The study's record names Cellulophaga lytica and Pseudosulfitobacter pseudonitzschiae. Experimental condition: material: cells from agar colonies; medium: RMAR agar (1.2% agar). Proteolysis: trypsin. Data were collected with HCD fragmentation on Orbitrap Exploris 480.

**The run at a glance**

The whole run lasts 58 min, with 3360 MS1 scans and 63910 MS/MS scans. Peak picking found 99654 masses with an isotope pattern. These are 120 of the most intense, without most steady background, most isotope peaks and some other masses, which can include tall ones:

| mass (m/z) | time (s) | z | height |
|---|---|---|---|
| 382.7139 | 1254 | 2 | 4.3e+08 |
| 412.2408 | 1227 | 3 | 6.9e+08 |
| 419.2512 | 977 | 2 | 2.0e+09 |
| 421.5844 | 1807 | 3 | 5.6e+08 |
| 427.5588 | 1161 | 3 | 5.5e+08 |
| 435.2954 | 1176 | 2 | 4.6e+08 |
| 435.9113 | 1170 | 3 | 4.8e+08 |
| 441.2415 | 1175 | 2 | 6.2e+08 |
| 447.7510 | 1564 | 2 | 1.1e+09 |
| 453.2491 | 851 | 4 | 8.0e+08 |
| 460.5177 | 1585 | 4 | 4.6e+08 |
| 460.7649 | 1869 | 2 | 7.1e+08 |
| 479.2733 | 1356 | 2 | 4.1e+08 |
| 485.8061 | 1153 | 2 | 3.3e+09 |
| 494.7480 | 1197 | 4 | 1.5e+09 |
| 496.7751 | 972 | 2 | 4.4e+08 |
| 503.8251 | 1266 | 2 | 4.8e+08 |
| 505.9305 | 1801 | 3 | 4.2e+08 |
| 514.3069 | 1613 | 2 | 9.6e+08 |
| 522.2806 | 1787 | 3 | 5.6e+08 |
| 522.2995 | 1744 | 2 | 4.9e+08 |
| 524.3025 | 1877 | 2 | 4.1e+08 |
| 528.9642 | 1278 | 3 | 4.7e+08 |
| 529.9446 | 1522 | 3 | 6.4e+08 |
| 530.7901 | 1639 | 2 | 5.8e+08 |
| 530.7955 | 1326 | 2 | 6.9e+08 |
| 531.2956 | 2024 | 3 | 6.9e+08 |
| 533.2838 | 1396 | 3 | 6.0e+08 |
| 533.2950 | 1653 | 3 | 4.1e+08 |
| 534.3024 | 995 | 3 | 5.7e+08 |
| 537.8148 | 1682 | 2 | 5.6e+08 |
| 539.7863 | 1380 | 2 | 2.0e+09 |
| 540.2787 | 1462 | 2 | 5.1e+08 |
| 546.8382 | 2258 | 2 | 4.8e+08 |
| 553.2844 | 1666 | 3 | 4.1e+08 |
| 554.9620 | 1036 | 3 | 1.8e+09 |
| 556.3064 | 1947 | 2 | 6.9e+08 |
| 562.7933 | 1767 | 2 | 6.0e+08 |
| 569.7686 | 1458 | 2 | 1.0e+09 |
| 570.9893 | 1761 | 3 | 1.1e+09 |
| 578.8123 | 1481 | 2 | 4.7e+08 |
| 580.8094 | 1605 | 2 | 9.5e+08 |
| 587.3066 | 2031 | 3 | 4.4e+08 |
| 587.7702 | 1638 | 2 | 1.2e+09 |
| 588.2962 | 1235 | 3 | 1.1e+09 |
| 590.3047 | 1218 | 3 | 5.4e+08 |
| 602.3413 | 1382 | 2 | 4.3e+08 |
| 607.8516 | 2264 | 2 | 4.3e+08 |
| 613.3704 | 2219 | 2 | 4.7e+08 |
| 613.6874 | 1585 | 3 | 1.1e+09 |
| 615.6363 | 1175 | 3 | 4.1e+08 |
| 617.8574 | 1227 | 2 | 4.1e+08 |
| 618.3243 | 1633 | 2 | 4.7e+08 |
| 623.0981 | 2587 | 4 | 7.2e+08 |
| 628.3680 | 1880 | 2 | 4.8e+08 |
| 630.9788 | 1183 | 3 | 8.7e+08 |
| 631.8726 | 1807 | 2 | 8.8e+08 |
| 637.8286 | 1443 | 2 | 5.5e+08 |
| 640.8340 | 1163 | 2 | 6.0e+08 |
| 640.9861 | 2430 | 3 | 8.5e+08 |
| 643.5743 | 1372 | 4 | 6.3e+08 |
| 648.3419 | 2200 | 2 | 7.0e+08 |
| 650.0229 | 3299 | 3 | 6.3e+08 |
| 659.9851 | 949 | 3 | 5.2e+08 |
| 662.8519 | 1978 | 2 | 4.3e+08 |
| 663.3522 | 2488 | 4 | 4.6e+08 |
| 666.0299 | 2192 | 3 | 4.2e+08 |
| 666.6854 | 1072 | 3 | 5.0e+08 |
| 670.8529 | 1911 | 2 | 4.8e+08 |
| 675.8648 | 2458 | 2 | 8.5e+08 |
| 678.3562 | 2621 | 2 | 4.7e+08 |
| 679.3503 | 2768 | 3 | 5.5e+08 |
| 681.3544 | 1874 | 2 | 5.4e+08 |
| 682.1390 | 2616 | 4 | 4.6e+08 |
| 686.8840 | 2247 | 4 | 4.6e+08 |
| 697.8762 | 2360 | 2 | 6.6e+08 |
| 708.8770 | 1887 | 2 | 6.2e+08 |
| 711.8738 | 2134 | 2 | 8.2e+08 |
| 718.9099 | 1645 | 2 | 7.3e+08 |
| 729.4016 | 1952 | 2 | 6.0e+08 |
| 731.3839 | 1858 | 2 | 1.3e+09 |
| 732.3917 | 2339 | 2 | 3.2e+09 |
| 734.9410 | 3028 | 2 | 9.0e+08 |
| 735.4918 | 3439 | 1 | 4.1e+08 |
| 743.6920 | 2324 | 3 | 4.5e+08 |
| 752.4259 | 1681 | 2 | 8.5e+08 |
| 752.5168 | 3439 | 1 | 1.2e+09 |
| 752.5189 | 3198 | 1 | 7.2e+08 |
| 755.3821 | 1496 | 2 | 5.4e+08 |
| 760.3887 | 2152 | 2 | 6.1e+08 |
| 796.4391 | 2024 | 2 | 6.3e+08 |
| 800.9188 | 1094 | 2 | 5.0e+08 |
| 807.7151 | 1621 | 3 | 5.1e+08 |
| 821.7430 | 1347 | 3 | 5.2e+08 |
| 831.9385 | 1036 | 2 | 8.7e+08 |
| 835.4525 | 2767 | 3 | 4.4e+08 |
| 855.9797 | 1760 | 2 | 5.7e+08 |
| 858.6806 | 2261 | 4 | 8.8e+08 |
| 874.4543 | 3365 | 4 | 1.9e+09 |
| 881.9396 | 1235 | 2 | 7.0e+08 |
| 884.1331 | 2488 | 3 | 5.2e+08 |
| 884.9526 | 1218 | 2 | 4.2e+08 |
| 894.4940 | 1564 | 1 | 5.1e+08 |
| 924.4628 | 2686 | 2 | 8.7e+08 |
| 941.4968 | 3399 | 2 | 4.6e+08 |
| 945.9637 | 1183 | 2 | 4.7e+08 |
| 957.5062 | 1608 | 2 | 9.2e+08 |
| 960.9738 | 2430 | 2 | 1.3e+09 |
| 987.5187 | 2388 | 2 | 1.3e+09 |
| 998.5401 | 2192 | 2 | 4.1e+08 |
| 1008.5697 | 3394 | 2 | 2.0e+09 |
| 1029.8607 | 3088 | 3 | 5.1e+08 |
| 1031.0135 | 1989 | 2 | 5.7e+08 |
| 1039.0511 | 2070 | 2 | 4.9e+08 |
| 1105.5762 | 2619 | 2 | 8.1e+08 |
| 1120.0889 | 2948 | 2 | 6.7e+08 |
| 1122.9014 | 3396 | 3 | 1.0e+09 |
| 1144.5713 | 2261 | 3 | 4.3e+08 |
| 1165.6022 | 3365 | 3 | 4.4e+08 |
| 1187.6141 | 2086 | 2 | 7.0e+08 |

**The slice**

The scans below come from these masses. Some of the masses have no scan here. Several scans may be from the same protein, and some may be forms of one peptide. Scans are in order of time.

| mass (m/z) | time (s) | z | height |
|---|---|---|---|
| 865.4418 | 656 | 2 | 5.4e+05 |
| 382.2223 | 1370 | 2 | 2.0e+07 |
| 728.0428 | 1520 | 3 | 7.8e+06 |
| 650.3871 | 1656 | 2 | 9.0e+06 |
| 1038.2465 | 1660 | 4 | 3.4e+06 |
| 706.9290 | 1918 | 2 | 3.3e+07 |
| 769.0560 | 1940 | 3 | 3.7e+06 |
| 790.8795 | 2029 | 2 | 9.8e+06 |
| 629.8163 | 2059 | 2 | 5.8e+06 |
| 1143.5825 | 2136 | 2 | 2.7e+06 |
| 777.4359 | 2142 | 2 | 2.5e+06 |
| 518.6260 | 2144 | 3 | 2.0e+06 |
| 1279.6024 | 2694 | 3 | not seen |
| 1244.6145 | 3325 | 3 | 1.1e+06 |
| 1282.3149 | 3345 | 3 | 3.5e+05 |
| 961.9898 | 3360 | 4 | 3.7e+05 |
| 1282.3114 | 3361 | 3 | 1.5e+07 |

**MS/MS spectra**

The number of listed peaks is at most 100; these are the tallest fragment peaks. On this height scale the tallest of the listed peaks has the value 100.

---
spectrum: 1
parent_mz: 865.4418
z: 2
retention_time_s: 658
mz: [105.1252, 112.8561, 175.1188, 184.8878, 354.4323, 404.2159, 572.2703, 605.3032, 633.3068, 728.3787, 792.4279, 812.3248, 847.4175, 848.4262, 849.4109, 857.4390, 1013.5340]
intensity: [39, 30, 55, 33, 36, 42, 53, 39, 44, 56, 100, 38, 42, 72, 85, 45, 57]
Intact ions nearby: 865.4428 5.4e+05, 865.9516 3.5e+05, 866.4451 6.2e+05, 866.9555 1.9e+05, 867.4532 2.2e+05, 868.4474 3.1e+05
Peaks accounted for: no ion series assigned
Potential peptides: unknown

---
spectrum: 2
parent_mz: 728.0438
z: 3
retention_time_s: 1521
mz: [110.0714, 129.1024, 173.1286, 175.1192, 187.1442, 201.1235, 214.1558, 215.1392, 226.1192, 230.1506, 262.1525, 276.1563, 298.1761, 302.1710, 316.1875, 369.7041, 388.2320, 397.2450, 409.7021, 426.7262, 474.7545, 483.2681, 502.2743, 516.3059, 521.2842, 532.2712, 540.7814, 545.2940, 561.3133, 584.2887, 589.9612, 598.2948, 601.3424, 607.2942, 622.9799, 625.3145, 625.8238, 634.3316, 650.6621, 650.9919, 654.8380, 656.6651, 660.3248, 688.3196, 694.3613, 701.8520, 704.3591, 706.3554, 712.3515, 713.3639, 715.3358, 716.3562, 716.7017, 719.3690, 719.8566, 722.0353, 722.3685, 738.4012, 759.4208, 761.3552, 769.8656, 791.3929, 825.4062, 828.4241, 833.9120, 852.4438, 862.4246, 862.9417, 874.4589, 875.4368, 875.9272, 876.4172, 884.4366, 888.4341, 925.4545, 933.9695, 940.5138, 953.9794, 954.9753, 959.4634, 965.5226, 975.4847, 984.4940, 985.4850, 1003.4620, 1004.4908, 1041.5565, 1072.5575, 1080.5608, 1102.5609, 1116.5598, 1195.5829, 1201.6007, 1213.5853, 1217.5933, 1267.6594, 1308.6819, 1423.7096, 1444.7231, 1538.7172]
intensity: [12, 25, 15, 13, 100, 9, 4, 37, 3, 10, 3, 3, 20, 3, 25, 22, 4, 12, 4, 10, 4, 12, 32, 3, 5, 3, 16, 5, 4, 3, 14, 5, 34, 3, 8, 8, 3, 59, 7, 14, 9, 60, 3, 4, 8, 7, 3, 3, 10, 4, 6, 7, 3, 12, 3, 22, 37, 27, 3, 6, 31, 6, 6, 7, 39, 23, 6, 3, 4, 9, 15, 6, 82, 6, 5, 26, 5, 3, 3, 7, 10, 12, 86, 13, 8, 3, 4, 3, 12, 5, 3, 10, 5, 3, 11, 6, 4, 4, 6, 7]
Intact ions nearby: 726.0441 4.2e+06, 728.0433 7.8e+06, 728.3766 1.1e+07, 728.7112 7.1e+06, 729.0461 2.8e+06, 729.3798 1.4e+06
Peaks accounted for:
- 175.1192: y1
- 388.2320: y3
- 502.2743: y4
- 601.3424: y5
- 738.4012: y6
- 369.7041: y6²⁺
- 852.4438: y7
- 426.7262: y7²⁺
- 965.5226: y8
- 483.2681: y8²⁺
- 1080.5608: y9
- 540.7814: y9²⁺
- 1195.5829: y10
- 598.2948: y10²⁺
- 654.8380: y11²⁺
- 712.3515: y12²⁺
- 1538.7172: y13
- 769.8656: y13²⁺
- 833.9120: y14²⁺
- 884.4366: y15²⁺
- 933.9695: y16²⁺
- 622.9799: y16³⁺
- 984.4940: y17²⁺
- 656.6651: y17³⁺
- 694.3613: y18³⁺
- 215.1392: b2
- 316.1875: b3
- 516.3059: b5
- 759.4208: b7
- 874.4589: b8
- 1102.5609: b10
- 1217.5933: b11
- 1444.7231: b13
- 791.3929: b14²⁺
- 954.9753: b17²⁺
- 474.7545: y8-NH3²⁺
- 532.2712: y9-NH3²⁺
- 761.3552: y13-NH3²⁺
- 825.4062: y14-NH3²⁺
- 875.4368: y15-H2O²⁺
- 875.9272: y15-NH3²⁺
- 925.4545: y16-NH3²⁺
- 975.4847: y17-H2O²⁺
- 298.1761: b3-H2O
- 397.2450: b4-H2O
- 187.1442: a2
- 722.0353: precursor-H2O³⁺
- 722.3685: precursor-NH3³⁺
- 173.1286: internal TV-CO
- 201.1235: internal TV
- 230.1506: internal TK
- 302.1710: internal TVT
- 110.0714: Imm-H
Potential peptides:
1. TITVTKDDLDDLNHVNNVR | 99%
From: Acyl-ACP thioesterase N-terminal hotdog domain-containing protein (Celly_2662, F0R9Y4)

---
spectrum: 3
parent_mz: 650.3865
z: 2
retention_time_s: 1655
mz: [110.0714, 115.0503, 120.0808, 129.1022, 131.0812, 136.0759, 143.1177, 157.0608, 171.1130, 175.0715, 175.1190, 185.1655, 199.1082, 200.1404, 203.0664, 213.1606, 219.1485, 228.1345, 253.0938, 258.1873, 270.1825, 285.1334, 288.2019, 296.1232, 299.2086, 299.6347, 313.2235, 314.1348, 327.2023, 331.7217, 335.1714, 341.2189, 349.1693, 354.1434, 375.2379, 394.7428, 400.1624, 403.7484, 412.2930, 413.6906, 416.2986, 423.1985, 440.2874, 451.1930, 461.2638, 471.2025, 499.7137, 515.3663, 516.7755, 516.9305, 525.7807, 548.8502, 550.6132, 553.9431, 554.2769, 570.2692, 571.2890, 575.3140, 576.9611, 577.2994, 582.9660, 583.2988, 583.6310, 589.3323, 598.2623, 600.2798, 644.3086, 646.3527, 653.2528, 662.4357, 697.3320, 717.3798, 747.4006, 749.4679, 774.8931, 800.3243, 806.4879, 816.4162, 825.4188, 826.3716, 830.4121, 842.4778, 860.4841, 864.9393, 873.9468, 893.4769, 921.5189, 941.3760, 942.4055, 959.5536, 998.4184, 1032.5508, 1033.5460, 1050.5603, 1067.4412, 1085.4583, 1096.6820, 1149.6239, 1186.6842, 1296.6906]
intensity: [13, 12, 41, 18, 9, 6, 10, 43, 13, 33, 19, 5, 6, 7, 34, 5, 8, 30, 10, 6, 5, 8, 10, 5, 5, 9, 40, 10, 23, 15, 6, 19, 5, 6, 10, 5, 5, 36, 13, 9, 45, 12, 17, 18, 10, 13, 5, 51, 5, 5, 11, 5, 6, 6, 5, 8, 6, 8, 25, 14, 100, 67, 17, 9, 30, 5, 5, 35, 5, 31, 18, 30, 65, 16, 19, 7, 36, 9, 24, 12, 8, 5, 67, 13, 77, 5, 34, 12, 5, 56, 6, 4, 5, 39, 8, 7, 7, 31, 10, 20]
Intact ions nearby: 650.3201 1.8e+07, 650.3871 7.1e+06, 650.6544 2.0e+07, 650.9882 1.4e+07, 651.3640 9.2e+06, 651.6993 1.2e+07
Peaks accounted for:
- 589.3323: y6
- 646.3527: y7
- 747.4006: y8
- 860.4841: y9
- 959.5536: y10
- 1186.6842: y13
- 171.1130: b2
- 228.1345: b3
- 341.2189: b4
- 440.2874: b5
- 129.1022: y1-H2O
- 842.4778: y9-H2O
- 143.1177: a2
- 200.1404: a3
- 313.2235: a4
- 412.2930: a5
Potential peptides:
1. IGGIVLTGGGSQLK | 99%
From: Cell division protein FtsA (ftsA, F0RDT6)

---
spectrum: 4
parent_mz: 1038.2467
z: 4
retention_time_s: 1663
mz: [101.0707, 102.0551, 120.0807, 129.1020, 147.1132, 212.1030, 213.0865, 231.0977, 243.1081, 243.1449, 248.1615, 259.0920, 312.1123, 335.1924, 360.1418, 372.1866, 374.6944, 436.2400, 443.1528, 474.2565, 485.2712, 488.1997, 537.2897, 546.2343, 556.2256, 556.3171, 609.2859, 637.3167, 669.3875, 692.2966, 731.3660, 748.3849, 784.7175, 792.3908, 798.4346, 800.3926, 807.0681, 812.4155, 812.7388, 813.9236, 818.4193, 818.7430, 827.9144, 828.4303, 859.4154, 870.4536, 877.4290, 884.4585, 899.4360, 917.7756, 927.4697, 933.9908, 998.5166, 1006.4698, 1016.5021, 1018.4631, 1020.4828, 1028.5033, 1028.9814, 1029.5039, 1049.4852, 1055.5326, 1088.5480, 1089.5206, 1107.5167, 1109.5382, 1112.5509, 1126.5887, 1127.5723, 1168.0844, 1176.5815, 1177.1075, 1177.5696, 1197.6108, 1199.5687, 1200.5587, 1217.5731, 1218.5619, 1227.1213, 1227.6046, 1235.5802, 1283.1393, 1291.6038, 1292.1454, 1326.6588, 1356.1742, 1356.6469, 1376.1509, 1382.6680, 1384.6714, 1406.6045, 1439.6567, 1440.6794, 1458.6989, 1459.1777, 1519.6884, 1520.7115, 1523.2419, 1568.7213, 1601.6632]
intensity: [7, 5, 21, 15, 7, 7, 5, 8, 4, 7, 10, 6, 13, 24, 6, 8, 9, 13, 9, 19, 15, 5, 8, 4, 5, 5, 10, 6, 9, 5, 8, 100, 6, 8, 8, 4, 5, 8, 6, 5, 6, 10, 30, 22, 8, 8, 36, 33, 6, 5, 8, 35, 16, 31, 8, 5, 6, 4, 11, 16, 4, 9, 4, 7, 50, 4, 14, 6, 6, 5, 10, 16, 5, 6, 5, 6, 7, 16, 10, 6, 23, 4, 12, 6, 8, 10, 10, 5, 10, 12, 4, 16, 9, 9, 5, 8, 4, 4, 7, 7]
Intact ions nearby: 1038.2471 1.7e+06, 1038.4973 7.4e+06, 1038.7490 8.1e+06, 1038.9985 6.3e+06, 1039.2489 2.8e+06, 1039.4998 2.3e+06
Peaks accounted for:
- 147.1132: y1
- 248.1615: y2
- 335.1924: y3
- 436.2400: y4
- 537.2897: y5
- 748.3849: y7
- 374.6944: y7²⁺
- 877.4290: y8
- 1006.4698: y9
- 1107.5167: y10
- 1235.5802: y11
- 1382.6680: y12
- 1439.6567: y13
- 1568.7213: y14
- 243.1449: b2
- 372.1866: b3
- 485.2712: b4
- 556.3171: b5
- 669.3875: b6
- 798.4346: b7
- 927.4697: b8
- 998.5166: b9
- 1126.5887: b10
- 1197.6108: b11
- 1326.6588: b12
- 792.3908: b14²⁺
- 827.9144: b15²⁺
- 884.4585: b16²⁺
- 933.9908: b17²⁺
- 1055.5326: b19²⁺
- 1112.5509: b20²⁺
- 1176.5815: b21²⁺
- 784.7175: b21³⁺
- 1227.1213: b22²⁺
- 818.4193: b22³⁺
- 1356.1742: b24²⁺
- 1384.6714: b25²⁺
- 129.1020: y1-H2O
- 731.3660: y7-NH3
- 859.4154: y8-H2O
- 1089.5206: y10-H2O
- 1217.5731: y11-H2O
- 1218.5619: y11-NH3
- 609.2859: y11-H2O²⁺
- 1109.5382: b10-NH3
- 1168.0844: b21-NH3²⁺
- 1283.1393: b23-NH3²⁺
- 1376.1509: b25-NH3²⁺
- 212.1030: internal PN
- 213.0865: internal TE-H2O
- 231.0977: internal TE
- 243.1081: internal NQ
- 259.0920: internal EE
- 360.1418: internal TEE
- 488.1997: internal QTEE
- 101.0707: Imm-Q
- 102.0551: Imm-E
- 120.0807: Imm-F
Potential peptides:
1. NKEIALEEAQAEKEAIVENNQTEEGFQTEEPNTTSTK | 99%
From: Cell division protein FtsA (ftsA, F0RDT6)

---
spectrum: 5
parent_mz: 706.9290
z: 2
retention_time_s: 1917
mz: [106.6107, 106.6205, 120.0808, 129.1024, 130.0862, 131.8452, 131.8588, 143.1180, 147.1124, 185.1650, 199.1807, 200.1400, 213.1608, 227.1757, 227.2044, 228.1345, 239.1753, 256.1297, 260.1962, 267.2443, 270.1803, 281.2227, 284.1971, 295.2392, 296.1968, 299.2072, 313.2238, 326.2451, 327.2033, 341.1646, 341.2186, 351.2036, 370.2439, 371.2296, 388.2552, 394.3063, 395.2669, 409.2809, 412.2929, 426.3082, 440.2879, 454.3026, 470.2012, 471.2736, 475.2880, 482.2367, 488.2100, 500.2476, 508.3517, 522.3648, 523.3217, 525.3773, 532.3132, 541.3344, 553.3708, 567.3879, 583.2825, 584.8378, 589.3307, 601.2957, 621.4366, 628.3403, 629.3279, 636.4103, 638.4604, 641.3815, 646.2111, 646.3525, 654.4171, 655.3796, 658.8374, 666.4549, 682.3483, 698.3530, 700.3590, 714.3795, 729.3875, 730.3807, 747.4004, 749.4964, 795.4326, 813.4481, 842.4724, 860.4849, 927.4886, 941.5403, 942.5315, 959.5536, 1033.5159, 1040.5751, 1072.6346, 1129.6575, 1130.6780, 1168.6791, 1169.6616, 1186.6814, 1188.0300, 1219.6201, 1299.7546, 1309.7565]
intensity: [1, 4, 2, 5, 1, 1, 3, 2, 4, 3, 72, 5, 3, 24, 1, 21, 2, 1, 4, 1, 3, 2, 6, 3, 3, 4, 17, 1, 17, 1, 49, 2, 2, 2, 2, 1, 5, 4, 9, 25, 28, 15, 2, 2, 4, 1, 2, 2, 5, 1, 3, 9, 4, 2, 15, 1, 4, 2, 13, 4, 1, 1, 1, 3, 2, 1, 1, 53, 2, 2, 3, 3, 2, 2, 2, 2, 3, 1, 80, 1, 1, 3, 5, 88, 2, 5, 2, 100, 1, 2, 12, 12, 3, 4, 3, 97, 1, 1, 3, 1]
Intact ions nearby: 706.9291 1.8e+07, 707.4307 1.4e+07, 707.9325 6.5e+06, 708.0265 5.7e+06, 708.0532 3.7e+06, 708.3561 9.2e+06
Relative to scan 3, this peptide measures about 113.09 Da heavier. Recurring here: scan 3's y6, y7, y8, y9, y10 and y13. Shifted by that mass: scan 3's b2 to 284.1971 (b3 here), b3 to 341.2186 (b4 here), b4 to 454.3026 (b5 here), b5 to 553.3708 (b6 here).
Peaks accounted for:
- 147.1124: y1
- 260.1962: y2
- 388.2552: y3
- 475.2880: y4
- 532.3132: y5
- 589.3307: y6
- 646.3525: y7
- 747.4004: y8
- 860.4849: y9
- 959.5536: y10
- 1072.6346: y11
- 1129.6575: y12
- 1186.6814: y13
- 1299.7546: y14
- 227.1757: b2
- 284.1971: b3
- 341.2186: b4
- 454.3026: b5
- 553.3708: b6
- 666.4549: b7
- 129.1024: y1-H2O
- 130.0862: y1-NH3
- 370.2439: y3-H2O
- 371.2296: y3-NH3
- 628.3403: y7-H2O
- 629.3279: y7-NH3
- 729.3875: y8-H2O
- 730.3807: y8-NH3
- 842.4724: y9-H2O
- 941.5403: y10-H2O
- 942.5315: y10-NH3
- 471.2736: y10-H2O²⁺
- 1168.6791: y13-H2O
- 1169.6616: y13-NH3
- 584.8378: y13-H2O²⁺
- 641.3815: y14-H2O²⁺
- 749.4964: b8-H2O
- 199.1807: a2
- 313.2238: a4
- 426.3082: a5
- 525.3773: a6
- 638.4604: a7
- 185.1650: internal IV-CO
- 213.1608: internal IV
- 228.1345: internal IGG
- 270.1803: internal GIV
- 326.2451: internal IVL
- 327.2033: internal GGIV
Potential peptides:
1. LIGGIVLTGGGSQLK | 99%
From: Cell division protein FtsA (ftsA, F0RDT6)

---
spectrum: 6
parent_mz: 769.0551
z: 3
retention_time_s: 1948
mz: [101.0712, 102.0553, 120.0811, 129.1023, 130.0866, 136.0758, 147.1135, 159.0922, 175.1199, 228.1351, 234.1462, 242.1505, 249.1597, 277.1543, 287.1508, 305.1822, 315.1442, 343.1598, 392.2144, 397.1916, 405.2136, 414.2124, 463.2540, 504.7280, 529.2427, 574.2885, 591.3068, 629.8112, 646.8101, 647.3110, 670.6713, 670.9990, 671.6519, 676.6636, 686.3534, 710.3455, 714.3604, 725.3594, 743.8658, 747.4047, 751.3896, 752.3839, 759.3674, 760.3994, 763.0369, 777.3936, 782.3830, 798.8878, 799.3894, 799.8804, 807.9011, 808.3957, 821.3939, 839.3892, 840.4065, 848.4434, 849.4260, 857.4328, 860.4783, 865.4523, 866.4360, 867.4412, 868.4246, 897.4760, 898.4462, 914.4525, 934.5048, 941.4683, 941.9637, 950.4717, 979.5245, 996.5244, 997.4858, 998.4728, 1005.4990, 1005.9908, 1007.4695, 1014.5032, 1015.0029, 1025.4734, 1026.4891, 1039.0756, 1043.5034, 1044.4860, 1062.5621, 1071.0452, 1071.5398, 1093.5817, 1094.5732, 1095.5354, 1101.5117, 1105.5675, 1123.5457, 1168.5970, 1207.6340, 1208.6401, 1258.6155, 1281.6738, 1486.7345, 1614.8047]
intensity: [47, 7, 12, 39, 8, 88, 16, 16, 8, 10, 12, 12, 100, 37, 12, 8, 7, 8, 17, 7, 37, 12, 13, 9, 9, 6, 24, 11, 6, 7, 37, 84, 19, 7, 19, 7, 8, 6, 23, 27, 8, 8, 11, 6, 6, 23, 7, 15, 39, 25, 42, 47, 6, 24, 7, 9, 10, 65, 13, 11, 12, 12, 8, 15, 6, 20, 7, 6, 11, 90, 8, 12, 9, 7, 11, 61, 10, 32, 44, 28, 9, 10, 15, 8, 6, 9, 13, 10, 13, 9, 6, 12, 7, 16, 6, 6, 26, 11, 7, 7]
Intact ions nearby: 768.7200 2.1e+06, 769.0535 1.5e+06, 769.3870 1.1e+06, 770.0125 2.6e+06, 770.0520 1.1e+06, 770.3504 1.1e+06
Peaks accounted for:
- 147.1135: y1
- 234.1462: y2
- 305.1822: y3
- 392.2144: y4
- 463.2540: y5
- 591.3068: y6
- 777.3936: y7
- 914.4525: y8
- 1043.5034: y9
- 1258.6155: y11
- 629.8112: y11²⁺
- 686.3534: y12²⁺
- 1486.7345: y13
- 743.8658: y13²⁺
- 1614.8047: y14
- 807.9011: y14²⁺
- 950.4717: y16²⁺
- 1014.5032: y17²⁺
- 1071.0452: y18²⁺
- 277.1543: b2
- 405.2136: b3
- 857.4328: b13²⁺
- 129.1023: y1-H2O
- 130.0866: y1-NH3
- 574.2885: y6-NH3
- 287.1508: y6-H2O²⁺
- 759.3674: y7-H2O
- 1025.4734: y9-H2O
- 798.8878: y14-H2O²⁺
- 799.3894: y14-NH3²⁺
- 941.4683: y16-H2O²⁺
- 941.9637: y16-NH3²⁺
- 1005.4990: y17-H2O²⁺
- 1005.9908: y17-NH3²⁺
- 249.1597: a2
- 763.0369: precursor-NH3³⁺
- 228.1351: internal VQ
- 242.1505: internal LQ
- 315.1442: internal QW
- 343.1598: internal VQD
- 414.2124: internal QWV
- 529.2427: internal WVQD
- 101.0712: Imm-Q
- 102.0553: Imm-E
- 136.0758: Imm-Y
- 159.0922: Imm-W
- 808.3957: y14²⁺ iso1
- 1015.0029: y17²⁺ iso1
- 1071.5398: y18²⁺ iso1
Potential peptides:
1. YLQWVQDISKEHWQASASK via the M+1 peak | 99%
From: Acyl-ACP thioesterase N-terminal hotdog domain-containing protein (Celly_2662, F0R9Y4)

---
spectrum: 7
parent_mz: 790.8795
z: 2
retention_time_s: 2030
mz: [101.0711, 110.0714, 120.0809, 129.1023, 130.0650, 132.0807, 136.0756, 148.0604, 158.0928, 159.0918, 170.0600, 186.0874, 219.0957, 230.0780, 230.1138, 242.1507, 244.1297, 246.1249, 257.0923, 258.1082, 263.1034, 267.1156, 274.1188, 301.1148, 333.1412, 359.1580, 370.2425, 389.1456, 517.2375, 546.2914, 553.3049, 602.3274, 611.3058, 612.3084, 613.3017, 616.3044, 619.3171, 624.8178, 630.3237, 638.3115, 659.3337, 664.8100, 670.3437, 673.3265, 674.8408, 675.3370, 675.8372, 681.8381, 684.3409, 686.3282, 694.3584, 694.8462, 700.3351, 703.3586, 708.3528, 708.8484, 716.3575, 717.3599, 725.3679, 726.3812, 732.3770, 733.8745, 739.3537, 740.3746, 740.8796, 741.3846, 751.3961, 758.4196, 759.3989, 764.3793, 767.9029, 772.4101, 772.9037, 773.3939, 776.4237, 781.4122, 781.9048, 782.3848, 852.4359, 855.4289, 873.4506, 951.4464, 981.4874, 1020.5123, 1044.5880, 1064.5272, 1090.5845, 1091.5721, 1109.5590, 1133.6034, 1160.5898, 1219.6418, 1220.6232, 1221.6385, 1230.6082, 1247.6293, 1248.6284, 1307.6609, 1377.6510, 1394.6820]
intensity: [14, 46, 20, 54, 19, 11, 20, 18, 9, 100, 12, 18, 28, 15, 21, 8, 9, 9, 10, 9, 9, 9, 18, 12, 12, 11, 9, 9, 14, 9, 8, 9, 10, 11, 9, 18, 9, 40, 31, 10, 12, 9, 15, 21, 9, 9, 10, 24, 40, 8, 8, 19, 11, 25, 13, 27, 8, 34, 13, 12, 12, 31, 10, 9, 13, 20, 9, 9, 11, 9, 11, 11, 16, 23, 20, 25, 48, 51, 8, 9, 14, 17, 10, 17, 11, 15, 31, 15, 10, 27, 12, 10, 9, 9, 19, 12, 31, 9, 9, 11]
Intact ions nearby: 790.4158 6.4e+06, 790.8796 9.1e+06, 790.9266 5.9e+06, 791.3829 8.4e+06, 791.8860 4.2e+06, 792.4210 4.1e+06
Peaks accounted for:
- 148.0604: y1
- 219.0957: y2
- 333.1412: y3
- 951.4464: y8
- 1064.5272: y9
- 1307.6609: y11
- 1394.6820: y12
- 274.1188: b2
- 389.1456: b3
- 517.2375: b4
- 630.3237: b5
- 758.4196: b6
- 873.4506: b7
- 1020.5123: b8
- 1133.6034: b9
- 1248.6284: b10
- 624.8178: b10²⁺
- 681.8381: b11²⁺
- 717.3599: b12²⁺
- 1377.6510: y12-NH3
- 612.3084: b5-H2O
- 613.3017: b5-NH3
- 855.4289: b7-H2O
- 1230.6082: b10-H2O
- 616.3044: b10-NH3²⁺
- 673.3265: b11-NH3²⁺
- 708.3528: b12-H2O²⁺
- 708.8484: b12-NH3²⁺
- 246.1249: a2
- 602.3274: a5
- 158.0928: internal NA-CO
- 186.0874: internal NA
- 230.0780: internal DN
- 244.1297: internal DK
- 263.1034: internal DF
- 301.1148: internal DNA
- 120.0809: Imm-F
- 159.0918: Imm-W
Potential peptides:
1. WSDKLKDFLDNAE | 90%
From: Cell division protein FtsA (ftsA, F0RDT6)

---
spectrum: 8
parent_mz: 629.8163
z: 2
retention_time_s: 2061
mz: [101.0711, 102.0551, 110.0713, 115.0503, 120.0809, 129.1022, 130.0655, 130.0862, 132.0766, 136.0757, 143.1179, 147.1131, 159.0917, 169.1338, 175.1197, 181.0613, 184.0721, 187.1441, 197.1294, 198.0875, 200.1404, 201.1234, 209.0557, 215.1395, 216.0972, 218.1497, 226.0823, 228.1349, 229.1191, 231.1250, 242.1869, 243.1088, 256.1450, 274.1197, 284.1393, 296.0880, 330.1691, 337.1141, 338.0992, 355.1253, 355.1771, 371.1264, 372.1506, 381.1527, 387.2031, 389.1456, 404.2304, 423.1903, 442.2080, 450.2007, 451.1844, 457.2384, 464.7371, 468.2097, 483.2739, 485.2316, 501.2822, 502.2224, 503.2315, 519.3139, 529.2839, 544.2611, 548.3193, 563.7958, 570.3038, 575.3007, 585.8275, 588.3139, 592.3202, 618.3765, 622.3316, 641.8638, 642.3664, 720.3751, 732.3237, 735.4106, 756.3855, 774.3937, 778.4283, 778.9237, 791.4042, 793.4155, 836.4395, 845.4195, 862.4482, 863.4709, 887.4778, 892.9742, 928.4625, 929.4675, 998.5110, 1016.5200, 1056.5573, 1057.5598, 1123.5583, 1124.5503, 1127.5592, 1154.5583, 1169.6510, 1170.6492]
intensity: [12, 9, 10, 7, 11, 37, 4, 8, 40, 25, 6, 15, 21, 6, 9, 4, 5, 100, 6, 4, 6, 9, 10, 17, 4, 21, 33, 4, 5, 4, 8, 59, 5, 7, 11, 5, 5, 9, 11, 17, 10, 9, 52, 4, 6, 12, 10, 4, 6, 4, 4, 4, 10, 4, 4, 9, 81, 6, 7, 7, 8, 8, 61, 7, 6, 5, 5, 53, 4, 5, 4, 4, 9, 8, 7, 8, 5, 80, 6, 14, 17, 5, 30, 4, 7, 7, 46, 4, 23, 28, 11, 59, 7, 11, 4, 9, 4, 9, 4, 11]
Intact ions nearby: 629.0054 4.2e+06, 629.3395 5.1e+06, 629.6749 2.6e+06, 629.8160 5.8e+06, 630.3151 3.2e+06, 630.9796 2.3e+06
Peaks accounted for:
- 147.1131: y1
- 218.1497: y2
- 404.2304: y3
- 501.2822: y4
- 588.3139: y5
- 774.3937: y6
- 887.4778: y7
- 1016.5200: y8
- 243.1088: b2
- 372.1506: b3
- 485.2316: b4
- 129.1022: y1-H2O
- 130.0862: y1-NH3
- 200.1404: y2-H2O
- 201.1234: y2-NH3
- 387.2031: y3-NH3
- 483.2739: y4-H2O
- 570.3038: y5-H2O
- 756.3855: y6-H2O
- 998.5110: y8-H2O
- 1127.5592: y9-NH3
- 226.0823: b2-NH3
- 355.1253: b3-NH3
- 468.2097: b4-NH3
- 457.2384: a4
- 256.1450: internal PW-CO
- 274.1197: internal WS
- 284.1393: internal PW
- 355.1771: internal PWA
- 442.2080: internal SPWA
- 101.0711: Imm-Q
- 102.0551: Imm-E
- 159.0917: Imm-W
Potential peptides:
1. NQEIWSPWAK | 99%
From: Polyketide cyclase/dehydrase (Celly_0140, F0RG15)

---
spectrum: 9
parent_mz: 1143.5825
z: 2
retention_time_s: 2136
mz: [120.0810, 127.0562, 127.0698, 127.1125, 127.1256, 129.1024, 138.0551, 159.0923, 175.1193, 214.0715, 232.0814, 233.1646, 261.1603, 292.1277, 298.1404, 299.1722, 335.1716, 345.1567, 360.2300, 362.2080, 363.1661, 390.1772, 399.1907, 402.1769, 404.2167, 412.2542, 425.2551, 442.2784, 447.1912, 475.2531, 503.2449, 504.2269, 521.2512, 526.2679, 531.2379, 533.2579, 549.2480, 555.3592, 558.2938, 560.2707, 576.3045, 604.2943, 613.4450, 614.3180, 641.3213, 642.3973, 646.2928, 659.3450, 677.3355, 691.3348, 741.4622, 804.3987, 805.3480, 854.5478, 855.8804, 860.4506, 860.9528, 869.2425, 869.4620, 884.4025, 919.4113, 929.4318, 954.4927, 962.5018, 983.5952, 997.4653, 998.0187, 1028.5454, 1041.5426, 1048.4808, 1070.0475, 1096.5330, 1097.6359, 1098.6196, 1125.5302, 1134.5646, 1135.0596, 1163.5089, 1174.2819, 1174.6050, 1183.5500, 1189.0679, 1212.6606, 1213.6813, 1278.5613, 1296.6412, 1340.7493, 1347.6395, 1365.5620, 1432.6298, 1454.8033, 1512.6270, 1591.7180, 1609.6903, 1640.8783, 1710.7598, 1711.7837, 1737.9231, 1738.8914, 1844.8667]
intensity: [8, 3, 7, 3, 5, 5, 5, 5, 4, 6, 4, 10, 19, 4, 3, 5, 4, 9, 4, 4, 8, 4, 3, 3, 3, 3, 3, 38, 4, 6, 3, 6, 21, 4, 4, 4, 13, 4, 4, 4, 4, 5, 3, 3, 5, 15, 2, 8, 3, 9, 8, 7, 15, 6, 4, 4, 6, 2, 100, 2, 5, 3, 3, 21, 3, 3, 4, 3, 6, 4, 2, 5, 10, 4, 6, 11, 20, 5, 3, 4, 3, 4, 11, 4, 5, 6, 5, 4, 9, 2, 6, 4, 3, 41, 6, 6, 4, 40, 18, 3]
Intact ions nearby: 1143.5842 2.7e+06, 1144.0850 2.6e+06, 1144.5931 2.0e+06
Peaks accounted for:
- 175.1193: y1
- 442.2784: y4
- 555.3592: y5
- 642.3973: y6
- 741.4622: y7
- 854.5478: y8
- 983.5952: y9
- 1097.6359: y10
- 1212.6606: y11
- 1340.7493: y12
- 1454.8033: y13
- 1640.8783: y15
- 1737.9231: y16
- 869.4620: y16²⁺
- 962.5018: y17²⁺
- 998.0187: y18²⁺
- 1041.5426: y19²⁺
- 1070.0475: y20²⁺
- 292.1277: b3
- 363.1661: b4
- 549.2480: b5
- 646.2928: b6
- 1432.6298: b13
- 1844.8667: b17
- 425.2551: y4-NH3
- 860.4506: y16-H2O²⁺
- 860.9528: y16-NH3²⁺
- 345.1567: b4-H2O
- 531.2379: b5-H2O
- 335.1716: a4
- 521.2512: a5
- 1134.5646: precursor-H2O²⁺
- 1135.0596: precursor-NH3²⁺
- 402.1769: internal GSAW
- 120.0810: Imm-F
- 159.0923: Imm-W
Potential peptides:
1. FGSAWPGENKDNEIVSIPGLR | 99%
From: Cell division protein FtsA (ftsA, F0RDT6)

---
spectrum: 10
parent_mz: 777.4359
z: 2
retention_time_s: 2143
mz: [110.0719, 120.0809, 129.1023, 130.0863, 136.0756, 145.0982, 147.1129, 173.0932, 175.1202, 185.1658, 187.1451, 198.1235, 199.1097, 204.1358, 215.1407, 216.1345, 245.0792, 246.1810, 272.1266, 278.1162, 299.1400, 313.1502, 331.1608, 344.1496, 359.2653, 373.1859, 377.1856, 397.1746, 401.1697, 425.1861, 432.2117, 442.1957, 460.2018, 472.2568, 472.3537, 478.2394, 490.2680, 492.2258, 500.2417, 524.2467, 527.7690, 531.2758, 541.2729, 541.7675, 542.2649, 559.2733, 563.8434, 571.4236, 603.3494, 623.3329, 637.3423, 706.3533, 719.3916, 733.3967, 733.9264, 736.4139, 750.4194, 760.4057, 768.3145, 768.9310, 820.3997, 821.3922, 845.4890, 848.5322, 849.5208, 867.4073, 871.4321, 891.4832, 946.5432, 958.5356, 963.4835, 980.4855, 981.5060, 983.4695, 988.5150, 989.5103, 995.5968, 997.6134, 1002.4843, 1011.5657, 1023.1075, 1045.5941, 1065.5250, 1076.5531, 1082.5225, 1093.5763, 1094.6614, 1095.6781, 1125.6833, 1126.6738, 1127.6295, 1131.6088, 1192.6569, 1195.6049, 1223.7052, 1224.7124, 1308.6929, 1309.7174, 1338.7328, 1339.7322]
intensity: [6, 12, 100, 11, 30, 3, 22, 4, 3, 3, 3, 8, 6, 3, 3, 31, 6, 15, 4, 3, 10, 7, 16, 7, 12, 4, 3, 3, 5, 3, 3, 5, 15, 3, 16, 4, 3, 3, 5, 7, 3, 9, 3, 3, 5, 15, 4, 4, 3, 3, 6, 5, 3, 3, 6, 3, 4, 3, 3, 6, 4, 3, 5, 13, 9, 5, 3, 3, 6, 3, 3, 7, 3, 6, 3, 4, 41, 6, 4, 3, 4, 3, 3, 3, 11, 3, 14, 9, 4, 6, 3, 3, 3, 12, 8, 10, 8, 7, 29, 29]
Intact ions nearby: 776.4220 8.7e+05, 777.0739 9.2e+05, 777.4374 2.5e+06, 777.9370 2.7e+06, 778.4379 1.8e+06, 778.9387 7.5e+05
Peaks accounted for:
- 147.1129: y1
- 246.1810: y2
- 359.2653: y3
- 472.3537: y4
- 571.4236: y5
- 848.5322: y7
- 995.5968: y8
- 1094.6614: y9
- 1223.7052: y10
- 1338.7328: y11
- 733.9264: y12²⁺
- 216.1345: b2
- 331.1608: b3
- 460.2018: b4
- 559.2733: b5
- 706.3533: b6
- 820.3997: b7
- 492.2258: b8²⁺
- 1082.5225: b9
- 541.7675: b9²⁺
- 1195.6049: b10
- 1308.6929: b11
- 129.1023: y1-H2O
- 130.0863: y1-NH3
- 603.3494: y10-H2O²⁺
- 198.1235: b2-H2O
- 199.1097: b2-NH3
- 313.1502: b3-H2O
- 442.1957: b4-H2O
- 432.2117: a4
- 531.2758: a5
- 768.9310: precursor-NH3²⁺
- 245.0792: internal DE
- 278.1162: internal NY
- 377.1856: internal NYV
- 425.1861: internal FNY
- 490.2680: internal NYVL
- 120.0809: Imm-F
- 136.0756: Imm-Y
- 1224.7124: y10 iso1
- 1339.7322: y11 iso1
Potential peptides:
1. SKDEVFNYVLLVK | 99%
From: Polyketide cyclase/dehydrase (Celly_0140, F0RG15)

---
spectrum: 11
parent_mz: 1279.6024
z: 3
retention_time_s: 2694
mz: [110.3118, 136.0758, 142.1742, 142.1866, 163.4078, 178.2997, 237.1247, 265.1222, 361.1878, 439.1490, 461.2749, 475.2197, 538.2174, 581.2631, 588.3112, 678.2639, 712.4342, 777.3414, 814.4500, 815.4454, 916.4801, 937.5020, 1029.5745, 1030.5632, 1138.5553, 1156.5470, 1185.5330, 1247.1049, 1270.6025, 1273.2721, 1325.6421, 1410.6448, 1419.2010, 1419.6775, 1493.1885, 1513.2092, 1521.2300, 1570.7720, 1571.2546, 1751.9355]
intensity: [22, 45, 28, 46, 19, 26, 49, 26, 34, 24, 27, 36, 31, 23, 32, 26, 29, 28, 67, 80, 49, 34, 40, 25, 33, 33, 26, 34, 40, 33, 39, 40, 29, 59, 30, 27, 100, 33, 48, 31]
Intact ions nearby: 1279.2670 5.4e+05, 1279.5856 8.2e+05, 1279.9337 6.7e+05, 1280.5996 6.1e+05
Peaks accounted for:
- 361.1878: y3
- 475.2197: y4
- 588.3112: y5
- 815.4454: y7
- 916.4801: y8
- 1029.5745: y9
- 1419.2010: y25²⁺
- 1521.2300: y27²⁺
- 1570.7720: y28²⁺
- 265.1222: b2
- 538.2174: b5
- 1410.6448: y25-NH3²⁺
- 678.2639: b7-H2O
- 777.3414: b8-H2O
- 237.1247: a2
- 1273.2721: precursor-H2O³⁺
- 136.0758: Imm-Y
Potential peptides:
1. YTGTDGTVGFTSYWNGNKEVGEGEQEITNIINGER via the M+1 peak | 70%
2. YTGTDGTVGFTSYWN(deam)GNKEVGEGEQEITNIINGER | 15%
The extra dalton could be deamidation or an isotope peak.
From: Polyketide cyclase/dehydrase (Celly_0140, F0RG15)

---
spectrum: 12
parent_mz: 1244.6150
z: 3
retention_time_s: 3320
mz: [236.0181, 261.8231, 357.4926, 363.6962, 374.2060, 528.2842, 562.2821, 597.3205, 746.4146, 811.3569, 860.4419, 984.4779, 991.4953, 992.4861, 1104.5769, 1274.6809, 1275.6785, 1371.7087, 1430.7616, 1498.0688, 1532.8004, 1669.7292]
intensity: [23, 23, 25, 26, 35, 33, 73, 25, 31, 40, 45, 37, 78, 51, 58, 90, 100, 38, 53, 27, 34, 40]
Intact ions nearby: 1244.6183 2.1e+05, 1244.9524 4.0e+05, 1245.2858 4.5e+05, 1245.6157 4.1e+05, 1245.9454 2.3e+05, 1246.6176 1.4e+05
Peaks accounted for:
- 562.2821: y5
- 746.4146: y7
- 860.4419: y8
- 991.4953: y9
- 1104.5769: y10
- 1274.6809: y12
- 1430.7616: y14
- 1669.7292: b16
- 374.2060: internal PLY
- 1275.6785: y12 iso1
Potential peptides:
1. GYPNEHLAGDSTQDIASPLYATGVGLLMNAIETNAK | 60%
From: Cell division protein FtsA (ftsA, F0RDT6), if the peptide is right

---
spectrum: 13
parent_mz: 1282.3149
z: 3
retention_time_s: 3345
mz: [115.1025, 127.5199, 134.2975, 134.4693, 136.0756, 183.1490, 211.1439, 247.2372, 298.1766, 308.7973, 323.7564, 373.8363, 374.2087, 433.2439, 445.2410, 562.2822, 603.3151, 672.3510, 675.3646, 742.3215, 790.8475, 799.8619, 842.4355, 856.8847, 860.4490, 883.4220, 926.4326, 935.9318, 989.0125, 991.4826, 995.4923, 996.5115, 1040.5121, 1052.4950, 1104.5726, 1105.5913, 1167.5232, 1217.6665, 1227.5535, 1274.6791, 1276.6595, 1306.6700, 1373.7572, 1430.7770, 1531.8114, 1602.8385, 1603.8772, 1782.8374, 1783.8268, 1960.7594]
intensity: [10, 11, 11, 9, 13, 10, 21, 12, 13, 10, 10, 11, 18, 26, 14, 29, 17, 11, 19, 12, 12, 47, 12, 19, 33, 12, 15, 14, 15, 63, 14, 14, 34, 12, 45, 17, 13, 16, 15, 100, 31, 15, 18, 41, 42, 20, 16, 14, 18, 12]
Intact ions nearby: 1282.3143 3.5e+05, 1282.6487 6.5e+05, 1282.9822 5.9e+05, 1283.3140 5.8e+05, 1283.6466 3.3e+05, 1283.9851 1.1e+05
Peaks accounted for:
- 433.2439: y4
- 562.2822: y5
- 675.3646: y6
- 860.4490: y8
- 991.4826: y9
- 1104.5726: y10
- 1217.6665: y11
- 1274.6791: y12
- 1373.7572: y13
- 1430.7770: y14
- 1531.8114: y15
- 1602.8385: y16
- 995.4923: b9
- 1052.4950: b10
- 1167.5232: b11
- 799.8619: b15²⁺
- 1782.8374: b17
- 1040.5121: b20²⁺
- 842.4355: y8-H2O
- 790.8475: b15-H2O²⁺
- 883.4220: b17-NH3²⁺
- 926.4326: b18-H2O²⁺
- 183.1490: internal PL-CO
- 211.1439: internal PL
- 298.1766: internal SPL
- 374.2087: internal PLY
- 603.3151: internal PLYATG
- 136.0756: Imm-Y
- 1783.8268: b17 iso1
Potential peptides:
1. IGYPNEHLAGDSTQDIASPLYATGVGLLMNAIETNAK | 99%
From: Cell division protein FtsA (ftsA, F0RDT6)

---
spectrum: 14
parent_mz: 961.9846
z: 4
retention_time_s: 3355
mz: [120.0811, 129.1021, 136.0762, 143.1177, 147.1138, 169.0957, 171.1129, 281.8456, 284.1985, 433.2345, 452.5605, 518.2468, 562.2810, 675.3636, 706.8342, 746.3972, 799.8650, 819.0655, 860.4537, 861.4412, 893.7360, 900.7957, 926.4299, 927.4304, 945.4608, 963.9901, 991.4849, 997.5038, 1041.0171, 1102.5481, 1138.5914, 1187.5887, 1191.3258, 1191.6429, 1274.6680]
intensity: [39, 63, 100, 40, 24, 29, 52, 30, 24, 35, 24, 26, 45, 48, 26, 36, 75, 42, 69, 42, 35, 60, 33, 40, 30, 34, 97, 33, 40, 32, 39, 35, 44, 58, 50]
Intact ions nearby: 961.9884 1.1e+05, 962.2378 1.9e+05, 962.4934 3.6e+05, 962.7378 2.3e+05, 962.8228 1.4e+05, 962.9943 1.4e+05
The same neutral mass as scan 13, at another charge and at about the same time. Shared peaks include scan 13's b15²⁺, y4, y5, y6, y8, y9 and y12.
Peaks accounted for:
- 147.1138: y1
- 433.2345: y4
- 562.2810: y5
- 675.3636: y6
- 746.3972: y7
- 860.4537: y8
- 991.4849: y9
- 1274.6680: y12
- 171.1129: b2
- 799.8650: b15²⁺
- 129.1021: y1-H2O
- 518.2468: b10-NH3²⁺
- 926.4299: b18-H2O²⁺
- 143.1177: a2
- 284.1985: internal GLL
- 136.0762: Imm-Y
Potential peptides:
1. IGYPNEHLAGDSTQDIASPLYATGVGLLMNAIETNAK | 90%
From: Cell division protein FtsA (ftsA, F0RDT6)

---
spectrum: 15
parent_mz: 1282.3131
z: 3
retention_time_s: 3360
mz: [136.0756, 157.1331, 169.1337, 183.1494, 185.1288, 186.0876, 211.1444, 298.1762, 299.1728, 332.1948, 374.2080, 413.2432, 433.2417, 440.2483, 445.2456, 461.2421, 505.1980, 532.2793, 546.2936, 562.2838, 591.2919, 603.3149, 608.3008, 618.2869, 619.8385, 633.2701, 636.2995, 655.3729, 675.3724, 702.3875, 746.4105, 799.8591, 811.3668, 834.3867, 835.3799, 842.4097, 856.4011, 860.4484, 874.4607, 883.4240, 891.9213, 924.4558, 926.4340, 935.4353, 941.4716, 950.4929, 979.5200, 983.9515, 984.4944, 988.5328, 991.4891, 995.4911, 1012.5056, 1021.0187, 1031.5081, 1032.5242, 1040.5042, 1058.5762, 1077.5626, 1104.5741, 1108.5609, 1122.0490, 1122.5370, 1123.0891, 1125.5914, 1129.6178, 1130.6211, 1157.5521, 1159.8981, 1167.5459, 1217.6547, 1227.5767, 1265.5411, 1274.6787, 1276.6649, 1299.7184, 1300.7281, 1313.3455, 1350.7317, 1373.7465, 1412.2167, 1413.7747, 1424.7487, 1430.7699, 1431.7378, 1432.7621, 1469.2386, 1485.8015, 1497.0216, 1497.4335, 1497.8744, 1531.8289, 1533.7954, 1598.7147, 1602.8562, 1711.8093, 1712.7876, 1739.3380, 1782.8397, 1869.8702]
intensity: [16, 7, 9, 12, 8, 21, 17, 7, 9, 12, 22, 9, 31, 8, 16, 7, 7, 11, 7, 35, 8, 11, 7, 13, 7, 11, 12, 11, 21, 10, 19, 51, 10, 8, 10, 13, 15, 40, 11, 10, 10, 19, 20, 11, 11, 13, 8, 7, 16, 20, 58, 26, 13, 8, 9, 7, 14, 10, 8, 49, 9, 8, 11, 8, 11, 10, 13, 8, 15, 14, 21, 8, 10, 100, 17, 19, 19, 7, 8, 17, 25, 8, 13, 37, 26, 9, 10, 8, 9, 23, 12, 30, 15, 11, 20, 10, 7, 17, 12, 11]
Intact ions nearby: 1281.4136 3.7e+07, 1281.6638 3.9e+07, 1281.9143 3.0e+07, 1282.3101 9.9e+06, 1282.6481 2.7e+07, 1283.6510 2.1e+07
The same precursor as scan 13 and at about the same time. Recurring here: that scan's y9, y10, y11, y12, y13, y14, y15 and y16.
Peaks accounted for:
- 332.1948: y3
- 433.2417: y4
- 562.2838: y5
- 675.3724: y6
- 746.4105: y7
- 860.4484: y8
- 991.4891: y9
- 1104.5741: y10
- 1217.6547: y11
- 1274.6787: y12
- 1373.7465: y13
- 1430.7699: y14
- 1531.8289: y15
- 1602.8562: y16
- 988.5328: y19²⁺
- 811.3668: b7
- 924.4558: b8
- 995.4911: b9
- 1167.5459: b11
- 1598.7147: b15
- 799.8591: b15²⁺
- 1711.8093: b16
- 856.4011: b16²⁺
- 1782.8397: b17
- 891.9213: b17²⁺
- 1869.8702: b18
- 935.4353: b18²⁺
- 1040.5042: b20²⁺
- 1157.5521: b22²⁺
- 874.4607: y17-H2O²⁺
- 979.5200: y19-H2O²⁺
- 926.4340: b18-H2O²⁺
- 1031.5081: b20-H2O²⁺
- 1227.5767: b24-H2O²⁺
- 157.1331: internal LA-CO
- 183.1494: internal PL-CO
- 185.1288: internal LA
- 186.0876: internal NA
- 211.1444: internal PL
- 298.1762: internal SPL
- 299.1728: internal NAI
- 374.2080: internal PLY
- 445.2456: internal PLYA
- 461.2421: internal SPLY
- 546.2936: internal PLYAT
- 591.2919: internal PNEHL
- 603.3149: internal PLYATG
- 136.0756: Imm-Y
Potential peptides:
1. IGYPNEHLAGDSTQDIASPLYATGVGLLMNAIETNAK | 99%
From: Cell division protein FtsA (ftsA, F0RDT6)

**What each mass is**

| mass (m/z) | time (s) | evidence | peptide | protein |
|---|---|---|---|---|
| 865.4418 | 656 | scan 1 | unknown | - |
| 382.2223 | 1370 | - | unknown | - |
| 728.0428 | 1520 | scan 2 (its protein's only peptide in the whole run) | TITVTKDDLDDLNHVNNVR | Acyl-ACP thioesterase N-terminal hotdog domain-containing protein (F0R9Y4) (rests on one peptide) |
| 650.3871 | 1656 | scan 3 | IGGIVLTGGGSQLK | ftsA |
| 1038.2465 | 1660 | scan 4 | NKEIALEEAQAEKEAIVENNQTEEGFQTEEPNTTSTK | ftsA |
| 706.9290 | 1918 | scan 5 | LIGGIVLTGGGSQLK | ftsA |
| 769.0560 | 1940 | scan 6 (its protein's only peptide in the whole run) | YLQWVQDISKEHWQASASK via the M+1 peak | Acyl-ACP thioesterase N-terminal hotdog domain-containing protein (F0R9Y4) (rests on one peptide) |
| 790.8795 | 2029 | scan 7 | WSDKLKDFLDNAE | ftsA |
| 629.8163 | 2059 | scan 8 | NQEIWSPWAK | Polyketide cyclase/dehydrase (F0RG15) |
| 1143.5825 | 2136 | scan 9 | FGSAWPGENKDNEIVSIPGLR | ftsA |
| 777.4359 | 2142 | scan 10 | SKDEVFNYVLLVK | Polyketide cyclase/dehydrase (F0RG15) |
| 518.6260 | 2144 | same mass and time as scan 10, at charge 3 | SKDEVFNYVLLVK | Polyketide cyclase/dehydrase (F0RG15) |
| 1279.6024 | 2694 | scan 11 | YTGTDGTVGFTSYWNGNKEVGEGEQEITNIINGER via the M+1 peak (uncertain) | Polyketide cyclase/dehydrase (F0RG15) |
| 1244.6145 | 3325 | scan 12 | GYPNEHLAGDSTQDIASPLYATGVGLLMNAIETNAK (uncertain) | ftsA, if the peptide is right |
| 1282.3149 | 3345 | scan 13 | IGYPNEHLAGDSTQDIASPLYATGVGLLMNAIETNAK | ftsA |
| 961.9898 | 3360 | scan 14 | IGYPNEHLAGDSTQDIASPLYATGVGLLMNAIETNAK | ftsA |
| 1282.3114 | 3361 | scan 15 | IGYPNEHLAGDSTQDIASPLYATGVGLLMNAIETNAK | ftsA |

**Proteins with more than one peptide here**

- Scans 2 and 6: 2 peptides of Acyl-ACP thioesterase N-terminal hotdog domain-containing protein (Celly_2662, F0R9Y4). These scans cover residues 7-44 of its 130 residues.
- Scans 3, 4, 5, 7, 9, 13, 14 and 15: 6 peptides of Cell division protein FtsA (ftsA, F0RDT6). These scans cover residues 260-280, 323-337, 353-426 and 440-452 of its 452 residues. Scan 12 may belong here too.
- Scans 8, 10 and 11: 3 peptides of Polyketide cyclase/dehydrase (Celly_0140, F0RG15). These scans cover residues 36-58 and 67-101 of its 174 residues.